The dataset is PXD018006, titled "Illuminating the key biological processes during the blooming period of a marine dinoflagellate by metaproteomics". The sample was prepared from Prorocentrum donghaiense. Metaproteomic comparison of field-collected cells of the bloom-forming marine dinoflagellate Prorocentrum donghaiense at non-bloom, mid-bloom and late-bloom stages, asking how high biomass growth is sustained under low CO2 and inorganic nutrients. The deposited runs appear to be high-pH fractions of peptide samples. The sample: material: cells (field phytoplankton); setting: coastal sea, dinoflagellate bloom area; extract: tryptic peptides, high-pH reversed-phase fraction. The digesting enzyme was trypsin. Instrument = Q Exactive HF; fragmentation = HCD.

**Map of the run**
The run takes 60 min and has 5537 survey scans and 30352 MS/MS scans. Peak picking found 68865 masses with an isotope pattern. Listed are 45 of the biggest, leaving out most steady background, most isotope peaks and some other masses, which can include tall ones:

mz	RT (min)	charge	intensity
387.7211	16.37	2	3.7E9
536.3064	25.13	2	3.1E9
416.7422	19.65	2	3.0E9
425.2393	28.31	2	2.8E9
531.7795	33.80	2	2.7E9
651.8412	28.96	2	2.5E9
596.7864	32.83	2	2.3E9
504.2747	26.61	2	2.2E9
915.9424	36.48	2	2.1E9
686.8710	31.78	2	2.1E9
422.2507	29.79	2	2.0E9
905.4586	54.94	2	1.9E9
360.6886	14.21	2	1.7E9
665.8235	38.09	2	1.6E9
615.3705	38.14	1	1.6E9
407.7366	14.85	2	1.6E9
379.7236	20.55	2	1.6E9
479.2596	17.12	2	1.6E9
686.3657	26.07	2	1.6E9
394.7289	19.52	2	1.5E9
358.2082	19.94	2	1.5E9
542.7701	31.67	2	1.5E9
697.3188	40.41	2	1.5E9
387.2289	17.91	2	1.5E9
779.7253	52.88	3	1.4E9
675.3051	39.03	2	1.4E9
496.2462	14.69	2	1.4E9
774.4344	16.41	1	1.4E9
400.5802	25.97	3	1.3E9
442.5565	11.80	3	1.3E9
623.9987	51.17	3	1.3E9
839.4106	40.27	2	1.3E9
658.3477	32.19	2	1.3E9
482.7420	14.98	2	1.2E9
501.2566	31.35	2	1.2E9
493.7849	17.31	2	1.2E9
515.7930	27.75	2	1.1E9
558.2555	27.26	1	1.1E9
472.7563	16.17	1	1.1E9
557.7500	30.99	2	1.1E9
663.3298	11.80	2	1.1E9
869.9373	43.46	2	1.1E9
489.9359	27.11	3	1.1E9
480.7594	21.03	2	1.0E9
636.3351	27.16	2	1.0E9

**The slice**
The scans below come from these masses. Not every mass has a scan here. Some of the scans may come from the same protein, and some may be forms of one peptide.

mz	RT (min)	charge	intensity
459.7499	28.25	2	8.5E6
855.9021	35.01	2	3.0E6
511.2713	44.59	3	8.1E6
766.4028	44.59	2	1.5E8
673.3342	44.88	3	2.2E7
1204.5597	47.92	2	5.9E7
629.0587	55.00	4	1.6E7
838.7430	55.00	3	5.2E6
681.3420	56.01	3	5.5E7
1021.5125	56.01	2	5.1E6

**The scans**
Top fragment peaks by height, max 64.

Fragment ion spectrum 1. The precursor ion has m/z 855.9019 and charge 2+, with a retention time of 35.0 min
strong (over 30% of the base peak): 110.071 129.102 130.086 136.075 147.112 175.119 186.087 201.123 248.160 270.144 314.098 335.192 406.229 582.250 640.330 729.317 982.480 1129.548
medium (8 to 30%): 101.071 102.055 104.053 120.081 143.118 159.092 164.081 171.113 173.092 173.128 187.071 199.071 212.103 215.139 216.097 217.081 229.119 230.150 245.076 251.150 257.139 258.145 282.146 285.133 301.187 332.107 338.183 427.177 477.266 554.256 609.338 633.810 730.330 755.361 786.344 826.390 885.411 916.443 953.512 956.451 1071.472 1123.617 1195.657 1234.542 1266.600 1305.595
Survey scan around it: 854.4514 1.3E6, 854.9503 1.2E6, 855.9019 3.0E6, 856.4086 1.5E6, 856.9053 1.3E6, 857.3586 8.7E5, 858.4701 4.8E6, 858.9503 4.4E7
Fragment matches: 147.11 -> y1, 248.16 -> y2, 335.19 -> y3, 406.23 -> y4, 477.27 -> y5, 640.33 -> y6, 755.36 -> y7, 826.39 -> y8, 982.48 -> y10, 1129.55 -> y11, 1266.60 -> y12, 633.81 -> y12++, 245.08 -> b2, 332.11 -> b3, 582.25 -> b5, 729.32 -> b6, 786.34 -> b7, 885.41 -> b8, 956.45 -> b9, 1071.47 -> b10, 1234.54 -> b11, 129.10 -> y1-H2O, 130.09 -> y1-NH3, 230.15 -> y2-H2O, 314.10 -> b3-H2O, 427.18 -> b4-H2O, 217.08 -> a2, 554.26 -> a5, 143.12 -> internal-VA-CO, 171.11 -> internal-VA, 173.13 -> internal-SL-CO, 187.07 -> internal-AD, 201.12 -> internal-SL, 251.15 -> internal-LH, 257.14 -> internal-HF-CO, 285.13 -> internal-HF, 338.18 -> internal-SLH, 102.06 -> immonium E, 110.07 -> immonium H, 120.08 -> immonium F, 136.08 -> immonium Y
Peptide: N(deam)ESLHFGVADYAASTK (0.99)
Protein: HpcH/HpaI aldolase/citrate lyase domain-containing protein (PCOR1329_LOCUS28404, A0ABN9SBY0, Prorocentrum cordatum)

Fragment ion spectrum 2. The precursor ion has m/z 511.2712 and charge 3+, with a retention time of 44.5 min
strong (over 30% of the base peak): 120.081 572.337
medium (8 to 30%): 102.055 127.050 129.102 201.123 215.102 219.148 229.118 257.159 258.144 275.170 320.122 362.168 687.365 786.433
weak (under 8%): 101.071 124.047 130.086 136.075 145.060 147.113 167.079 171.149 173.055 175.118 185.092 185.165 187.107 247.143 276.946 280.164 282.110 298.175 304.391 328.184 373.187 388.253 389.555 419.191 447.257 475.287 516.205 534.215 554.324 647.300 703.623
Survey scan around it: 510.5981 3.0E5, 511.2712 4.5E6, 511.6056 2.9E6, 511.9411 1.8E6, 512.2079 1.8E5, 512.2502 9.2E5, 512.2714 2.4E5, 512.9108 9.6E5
Fragment matches: 147.11 -> y1, 275.17 -> y2, 388.25 -> y3, 475.29 -> y4, 572.34 -> y5, 687.37 -> y6, 786.43 -> y7, 173.06 -> b2, 320.12 -> b3, 419.19 -> b4, 534.22 -> b5, 647.30 -> b6, 129.10 -> y1-H2O, 130.09 -> y1-NH3, 257.16 -> y2-H2O, 258.14 -> y2-NH3, 554.32 -> y5-H2O, 516.21 -> b5-H2O, 145.06 -> a2, 167.08 -> internal-PS-H2O, 185.09 -> internal-PS, 187.11 -> internal-VD-CO, 201.12 -> internal-SI, 215.10 -> internal-VD, 219.15 -> internal-FV-CO, 229.12 -> internal-DI, 247.14 -> internal-FV, 280.16 -> internal-PSI-H2O, 298.18 -> internal-PSI, 328.18 -> internal-VDI, 362.17 -> internal-DFV, 101.07 -> immonium Q, 120.08 -> immonium F
Peptide: GDFVDIVVDPSIQK (0.99)
Protein: Ribosomal protein L21 (PCOR1329_LOCUS34078, A0ABN9SZZ1, Prorocentrum cordatum)

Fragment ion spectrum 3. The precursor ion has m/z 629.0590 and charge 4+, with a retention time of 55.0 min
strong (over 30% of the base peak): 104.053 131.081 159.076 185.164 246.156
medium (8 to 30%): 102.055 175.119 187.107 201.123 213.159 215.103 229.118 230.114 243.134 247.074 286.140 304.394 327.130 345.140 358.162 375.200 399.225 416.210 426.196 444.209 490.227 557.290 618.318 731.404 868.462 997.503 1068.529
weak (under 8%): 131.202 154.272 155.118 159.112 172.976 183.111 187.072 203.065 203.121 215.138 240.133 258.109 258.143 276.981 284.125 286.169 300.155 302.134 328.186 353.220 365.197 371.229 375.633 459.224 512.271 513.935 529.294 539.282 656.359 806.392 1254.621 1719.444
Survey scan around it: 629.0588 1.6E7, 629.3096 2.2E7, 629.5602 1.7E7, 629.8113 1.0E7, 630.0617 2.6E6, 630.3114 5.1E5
Fragment matches: 175.12 -> y1, 246.16 -> y2, 375.20 -> y3, 490.23 -> y4, 618.32 -> y5, 731.40 -> y6, 868.46 -> y7, 997.50 -> y8, 1068.53 -> y9, 1254.62 -> y11, 806.39 -> y14++, 159.08 -> b2, 230.11 -> b3, 345.14 -> b4, 444.21 -> b5, 557.29 -> b6, 656.36 -> b7, 327.13 -> b4-H2O, 426.20 -> b5-H2O, 539.28 -> b6-H2O, 131.08 -> a2, 416.21 -> a5, 529.29 -> a6, 159.11 -> internal-SV-CO, 185.16 -> internal-VI-CO, 187.07 -> internal-AD, 187.11 -> internal-SV, 201.12 -> internal-DL-CO, 203.07 -> internal-DS, 213.16 -> internal-VI, 215.10 -> internal-DV, 215.14 -> internal-LE-CO, 229.12 -> internal-DL, 240.13 -> internal-SVA-H2O, 243.13 -> internal-LE, 247.07 -> internal-MD, 258.11 -> internal-AAD, 258.14 -> internal-SVA, 284.13 -> internal-DSV-H2O, 286.14 -> internal-ADV, 300.16 -> internal-VAE, 302.13 -> internal-DSV, 328.19 -> internal-DVI, 358.16 -> internal-DLE, 399.23 -> internal-ADVI, 459.22 -> internal-IVMD, 102.06 -> immonium E, 104.05 -> immonium M
Peptide: SAADVIVMDLEDSVAEHLKDEAR (0.99)
Protein: HpcH/HpaI aldolase/citrate lyase domain-containing protein (PCOR1329_LOCUS28404, A0ABN9SBY0, Prorocentrum cordatum)

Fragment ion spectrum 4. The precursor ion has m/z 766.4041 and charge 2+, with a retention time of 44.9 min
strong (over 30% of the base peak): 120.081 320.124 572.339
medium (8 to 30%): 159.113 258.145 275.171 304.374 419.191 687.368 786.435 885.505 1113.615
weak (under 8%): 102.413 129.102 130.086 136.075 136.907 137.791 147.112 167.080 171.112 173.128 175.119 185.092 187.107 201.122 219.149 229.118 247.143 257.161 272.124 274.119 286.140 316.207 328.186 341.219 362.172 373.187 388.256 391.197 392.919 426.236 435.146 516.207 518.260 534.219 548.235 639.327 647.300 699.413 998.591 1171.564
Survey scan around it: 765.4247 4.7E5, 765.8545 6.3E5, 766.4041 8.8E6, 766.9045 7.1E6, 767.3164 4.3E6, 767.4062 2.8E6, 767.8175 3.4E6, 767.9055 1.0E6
The same neutral mass as scan 2, in a different charge state and at about the same time. Shared peaks include that scan's b5, b6, y1, y2, y3, y5, y6 and y7.
Fragment matches: 147.11 -> y1, 275.17 -> y2, 388.26 -> y3, 572.34 -> y5, 687.37 -> y6, 786.44 -> y7, 885.51 -> y8, 998.59 -> y9, 1113.62 -> y10, 320.12 -> b3, 419.19 -> b4, 534.22 -> b5, 647.30 -> b6, 129.10 -> y1-H2O, 130.09 -> y1-NH3, 257.16 -> y2-H2O, 258.15 -> y2-NH3, 516.21 -> b5-H2O, 391.20 -> a4, 167.08 -> internal-PS-H2O, 173.13 -> internal-SI-CO, 185.09 -> internal-PS, 201.12 -> internal-SI, 219.15 -> internal-FV-CO, 229.12 -> internal-DI, 247.14 -> internal-FV, 328.19 -> internal-VDI, 362.17 -> internal-DFV, 426.24 -> internal-PSIQ, 120.08 -> immonium F
Peptide: GDFVDIVVDPSIQK (0.99)
Protein: Ribosomal protein L21 (PCOR1329_LOCUS34078, A0ABN9SZZ1, Prorocentrum cordatum)

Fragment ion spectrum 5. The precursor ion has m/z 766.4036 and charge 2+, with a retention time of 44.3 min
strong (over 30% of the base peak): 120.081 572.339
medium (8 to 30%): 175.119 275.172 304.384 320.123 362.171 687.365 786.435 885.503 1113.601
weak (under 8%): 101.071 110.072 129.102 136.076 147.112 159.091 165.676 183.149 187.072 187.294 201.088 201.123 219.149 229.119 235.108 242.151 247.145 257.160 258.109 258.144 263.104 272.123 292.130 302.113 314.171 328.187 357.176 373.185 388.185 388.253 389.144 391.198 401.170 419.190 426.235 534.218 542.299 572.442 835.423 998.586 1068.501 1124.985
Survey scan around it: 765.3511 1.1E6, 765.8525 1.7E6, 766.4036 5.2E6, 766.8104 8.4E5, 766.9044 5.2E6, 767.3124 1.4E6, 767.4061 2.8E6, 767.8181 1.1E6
Same neutral mass as scan 2, in a different charge state and at about the same time. The peaks in common include that scan's b4, b5, y1, y2, y3, y5, y6 and y7.
Fragment matches: 147.11 -> y1, 275.17 -> y2, 388.25 -> y3, 572.34 -> y5, 687.37 -> y6, 786.44 -> y7, 885.50 -> y8, 998.59 -> y9, 1113.60 -> y10, 320.12 -> b3, 419.19 -> b4, 534.22 -> b5, 129.10 -> y1-H2O, 257.16 -> y2-H2O, 258.14 -> y2-NH3, 302.11 -> b3-H2O, 292.13 -> a3, 391.20 -> a4, 201.12 -> internal-SI, 219.15 -> internal-FV-CO, 229.12 -> internal-DI, 235.11 -> internal-DF-CO, 242.15 -> internal-IQ, 247.15 -> internal-FV, 263.10 -> internal-DF, 314.17 -> internal-VVD, 328.19 -> internal-VDI, 362.17 -> internal-DFV, 426.24 -> internal-PSIQ, 101.07 -> immonium Q, 120.08 -> immonium F
Peptide: GDFVDIVVDPSIQK (0.99)
Protein: Ribosomal protein L21 (PCOR1329_LOCUS34078, A0ABN9SZZ1, Prorocentrum cordatum)

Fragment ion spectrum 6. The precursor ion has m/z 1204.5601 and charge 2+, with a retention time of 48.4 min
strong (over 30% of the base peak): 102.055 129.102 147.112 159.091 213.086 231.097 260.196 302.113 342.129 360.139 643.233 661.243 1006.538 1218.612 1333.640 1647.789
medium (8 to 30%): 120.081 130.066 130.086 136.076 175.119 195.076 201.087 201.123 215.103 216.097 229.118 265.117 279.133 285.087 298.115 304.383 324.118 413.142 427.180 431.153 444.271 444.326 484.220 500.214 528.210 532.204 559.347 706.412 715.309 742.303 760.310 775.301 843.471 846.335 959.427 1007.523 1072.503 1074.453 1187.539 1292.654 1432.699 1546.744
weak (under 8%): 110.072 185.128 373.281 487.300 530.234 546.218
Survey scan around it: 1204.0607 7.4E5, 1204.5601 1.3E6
Fragment matches: 147.11 -> y1, 260.20 -> y2, 373.28 -> y3, 559.35 -> y5, 706.41 -> y6, 843.47 -> y7, 1006.54 -> y8, 1218.61 -> y10, 1333.64 -> y11, 231.10 -> b2, 360.14 -> b3, 546.22 -> b4, 661.24 -> b5, 760.31 -> b6, 129.10 -> y1-H2O, 130.09 -> y1-NH3, 213.09 -> b2-H2O, 342.13 -> b3-H2O, 528.21 -> b4-H2O, 643.23 -> b5-H2O, 742.30 -> b6-H2O, 102.06 -> a1, 185.13 -> internal-AI, 201.12 -> internal-VT, 215.10 -> internal-DV, 216.10 -> internal-TN, 302.11 -> internal-WD, 413.14 -> internal-EWD-H2O, 431.15 -> internal-EWD, 532.20 -> internal-TEWD, 775.30 -> internal-PDYHFD, 110.07 -> immonium H, 120.08 -> immonium F, 136.08 -> immonium Y, 159.09 -> immonium W
Peptide: ETEWDVTNPDPDYHFDAILK via the M+3 peak (0.99)
Protein: Tudor-knot domain-containing protein (PCOR1329_LOCUS38817, A0ABN9TGN2, Prorocentrum cordatum)

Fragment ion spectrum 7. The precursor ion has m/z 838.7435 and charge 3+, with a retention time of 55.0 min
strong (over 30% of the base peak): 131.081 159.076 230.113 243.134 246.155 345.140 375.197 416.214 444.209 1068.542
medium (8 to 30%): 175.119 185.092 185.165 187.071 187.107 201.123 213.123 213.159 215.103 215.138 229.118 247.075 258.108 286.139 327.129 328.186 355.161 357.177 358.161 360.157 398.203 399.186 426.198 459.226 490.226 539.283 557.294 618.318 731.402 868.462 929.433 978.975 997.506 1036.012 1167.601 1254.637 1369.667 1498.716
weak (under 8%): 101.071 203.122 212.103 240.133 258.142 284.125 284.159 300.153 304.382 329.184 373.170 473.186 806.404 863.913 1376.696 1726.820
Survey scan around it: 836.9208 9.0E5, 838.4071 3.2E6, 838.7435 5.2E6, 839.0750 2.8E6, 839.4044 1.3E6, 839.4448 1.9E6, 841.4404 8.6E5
Fragment matches: 175.12 -> y1, 246.16 -> y2, 375.20 -> y3, 490.23 -> y4, 618.32 -> y5, 731.40 -> y6, 868.46 -> y7, 997.51 -> y8, 1068.54 -> y9, 1167.60 -> y10, 1254.64 -> y11, 1369.67 -> y12, 1498.72 -> y13, 806.40 -> y14++, 1726.82 -> y15, 863.91 -> y15++, 929.43 -> y16++, 978.98 -> y17++, 159.08 -> b2, 230.11 -> b3, 345.14 -> b4, 444.21 -> b5, 557.29 -> b6, 212.10 -> b3-H2O, 327.13 -> b4-H2O, 426.20 -> b5-H2O, 539.28 -> b6-H2O, 131.08 -> a2, 416.21 -> a5, 185.17 -> internal-VI-CO, 187.07 -> internal-AD, 187.11 -> internal-SV, 201.12 -> internal-DL-CO, 213.16 -> internal-VI, 215.10 -> internal-DV, 215.14 -> internal-LE-CO, 229.12 -> internal-DL, 240.13 -> internal-SVA-H2O, 243.13 -> internal-LE, 247.08 -> internal-MD, 258.11 -> internal-AAD, 258.14 -> internal-SVA, 286.14 -> internal-ADV, 300.15 -> internal-VAE, 328.19 -> internal-DVI, 355.16 -> internal-KDE-H2O, 357.18 -> internal-AADV, 358.16 -> internal-DLE, 360.16 -> internal-MDL, 373.17 -> internal-KDE, 459.23 -> internal-IVMD, 473.19 -> internal-DLED
Peptide: SAADVIVMDLEDSVAEHLKDEAR via the M+1 peak (0.99)
Protein: HpcH/HpaI aldolase/citrate lyase domain-containing protein (PCOR1329_LOCUS28404, A0ABN9SBY0, Prorocentrum cordatum)

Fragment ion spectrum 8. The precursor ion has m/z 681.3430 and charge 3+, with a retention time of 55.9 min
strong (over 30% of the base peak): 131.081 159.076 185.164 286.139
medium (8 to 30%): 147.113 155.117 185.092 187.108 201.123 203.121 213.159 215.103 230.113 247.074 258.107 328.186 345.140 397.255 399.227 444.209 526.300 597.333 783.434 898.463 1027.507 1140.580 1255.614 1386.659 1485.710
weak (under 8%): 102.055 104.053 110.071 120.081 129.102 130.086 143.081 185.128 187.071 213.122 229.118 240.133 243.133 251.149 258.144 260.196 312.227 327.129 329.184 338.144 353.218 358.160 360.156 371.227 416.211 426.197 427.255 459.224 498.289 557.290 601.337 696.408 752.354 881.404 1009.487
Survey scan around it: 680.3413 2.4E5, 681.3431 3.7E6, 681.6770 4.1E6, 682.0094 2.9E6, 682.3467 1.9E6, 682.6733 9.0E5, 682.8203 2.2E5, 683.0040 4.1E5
Compared with scan 3, the neutral mass is about 471.20 Da lighter. Recurring here: scan 3's b2, b3, b4, b5 and b6. Shifted by that mass: scan 3's y5 to 147.11 (y1 here), y7 to 397.26 (y3 here), y8 to 526.30 (y4 here), y9 to 597.33 (y5 here), y11 to 783.43 (y7 here).
Fragment matches: 147.11 -> y1, 260.20 -> y2, 397.26 -> y3, 526.30 -> y4, 597.33 -> y5, 696.41 -> y6, 783.43 -> y7, 898.46 -> y8, 1027.51 -> y9, 1140.58 -> y10, 1255.61 -> y11, 1386.66 -> y12, 1485.71 -> y13, 159.08 -> b2, 230.11 -> b3, 345.14 -> b4, 444.21 -> b5, 557.29 -> b6, 129.10 -> y1-H2O, 130.09 -> y1-NH3, 1009.49 -> y9-H2O, 327.13 -> b4-H2O, 426.20 -> b5-H2O, 131.08 -> a2, 416.21 -> a5, 143.08 -> internal-AA, 185.16 -> internal-VI-CO, 187.07 -> internal-AD, 187.11 -> internal-SV, 201.12 -> internal-DL-CO, 213.16 -> internal-VI, 215.10 -> internal-DV, 229.12 -> internal-DL, 240.13 -> internal-SVA-H2O, 243.13 -> internal-LE, 247.07 -> internal-MD, 251.15 -> internal-HL, 258.11 -> internal-AAD, 258.14 -> internal-SVA, 286.14 -> internal-ADV, 312.23 -> internal-VIV, 328.19 -> internal-DVI, 338.14 -> internal-AEH, 358.16 -> internal-DLE, 360.16 -> internal-MDL, 427.26 -> internal-DVIV, 459.22 -> internal-IVMD, 102.06 -> immonium E, 104.05 -> immonium M, 110.07 -> immonium H
Peptide: SAADVIVMDLEDSVAEHLK (0.99)
Protein: HpcH/HpaI aldolase/citrate lyase domain-containing protein (PCOR1329_LOCUS28404, A0ABN9SBY0, Prorocentrum cordatum)

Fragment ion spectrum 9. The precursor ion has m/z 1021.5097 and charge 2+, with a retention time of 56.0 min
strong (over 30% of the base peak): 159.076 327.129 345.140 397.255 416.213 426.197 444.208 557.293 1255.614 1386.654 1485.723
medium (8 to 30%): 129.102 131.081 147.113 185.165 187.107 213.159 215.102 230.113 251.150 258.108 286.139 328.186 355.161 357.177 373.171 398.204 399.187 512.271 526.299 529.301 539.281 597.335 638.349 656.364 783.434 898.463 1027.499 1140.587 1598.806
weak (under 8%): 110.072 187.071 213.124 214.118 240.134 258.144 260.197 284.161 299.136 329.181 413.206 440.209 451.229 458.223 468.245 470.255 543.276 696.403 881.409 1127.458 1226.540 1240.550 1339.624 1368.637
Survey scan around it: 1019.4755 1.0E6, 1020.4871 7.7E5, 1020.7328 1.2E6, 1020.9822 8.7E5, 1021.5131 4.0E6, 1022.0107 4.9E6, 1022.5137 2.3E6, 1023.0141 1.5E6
The same neutral mass as scan 8, at another charge and at about the same time. Shared peaks include that scan's y6, y7, y8, y9, y10, y11, y12 and y13.
Fragment matches: 147.11 -> y1, 260.20 -> y2, 397.26 -> y3, 526.30 -> y4, 597.34 -> y5, 696.40 -> y6, 783.43 -> y7, 898.46 -> y8, 1027.50 -> y9, 1140.59 -> y10, 1255.61 -> y11, 1386.65 -> y12, 1485.72 -> y13, 1598.81 -> y14, 159.08 -> b2, 230.11 -> b3, 345.14 -> b4, 444.21 -> b5, 557.29 -> b6, 656.36 -> b7, 129.10 -> y1-H2O, 1368.64 -> y12-H2O, 327.13 -> b4-H2O, 426.20 -> b5-H2O, 539.28 -> b6-H2O, 638.35 -> b7-H2O, 131.08 -> a2, 416.21 -> a5, 529.30 -> a6, 185.17 -> internal-VI-CO, 187.07 -> internal-AD, 187.11 -> internal-SV, 213.16 -> internal-VI, 215.10 -> internal-DV, 240.13 -> internal-SVA-H2O, 251.15 -> internal-HL, 258.11 -> internal-AAD, 258.14 -> internal-SVA, 286.14 -> internal-ADV, 328.19 -> internal-DVI, 357.18 -> internal-AADV, 373.17 -> internal-DSVA, 451.23 -> internal-AEHL, 110.07 -> immonium H
Peptide: SAADVIVMDLEDSVAEHLK (0.99)
Protein: HpcH/HpaI aldolase/citrate lyase domain-containing protein (PCOR1329_LOCUS28404, A0ABN9SBY0, Prorocentrum cordatum)

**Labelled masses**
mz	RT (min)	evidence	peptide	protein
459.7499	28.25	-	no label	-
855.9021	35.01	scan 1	N(deam)ESLHFGVADYAASTK	HpcH/HpaI aldolase/citrate lyase domain-containing protein (A0ABN9SBY0)
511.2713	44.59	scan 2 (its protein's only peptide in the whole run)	GDFVDIVVDPSIQK	Ribosomal protein L21 (A0ABN9SZZ1) (rests on one peptide)
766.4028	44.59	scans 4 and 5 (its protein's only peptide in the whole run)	GDFVDIVVDPSIQK	Ribosomal protein L21 (A0ABN9SZZ1) (rests on one peptide)
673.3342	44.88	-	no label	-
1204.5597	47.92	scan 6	ETEWDVTNPDPDYHFDAILK via the M+3 peak	Tudor-knot domain-containing protein (A0ABN9TGN2)
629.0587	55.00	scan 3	SAADVIVMDLEDSVAEHLKDEAR	HpcH/HpaI aldolase/citrate lyase domain-containing protein (A0ABN9SBY0)
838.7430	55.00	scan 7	SAADVIVMDLEDSVAEHLKDEAR via the M+1 peak	HpcH/HpaI aldolase/citrate lyase domain-containing protein (A0ABN9SBY0)
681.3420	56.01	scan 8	SAADVIVMDLEDSVAEHLK	HpcH/HpaI aldolase/citrate lyase domain-containing protein (A0ABN9SBY0)
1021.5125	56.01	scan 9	SAADVIVMDLEDSVAEHLK	HpcH/HpaI aldolase/citrate lyase domain-containing protein (A0ABN9SBY0)

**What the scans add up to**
- Scans 1, 3, 7, 8 and 9: 3 peptides of HpcH/HpaI aldolase/citrate lyase domain-containing protein (PCOR1329_LOCUS28404, A0ABN9SBY0, Prorocentrum cordatum). These scans cover residues 71-93 and 196-211 of its 338 residues.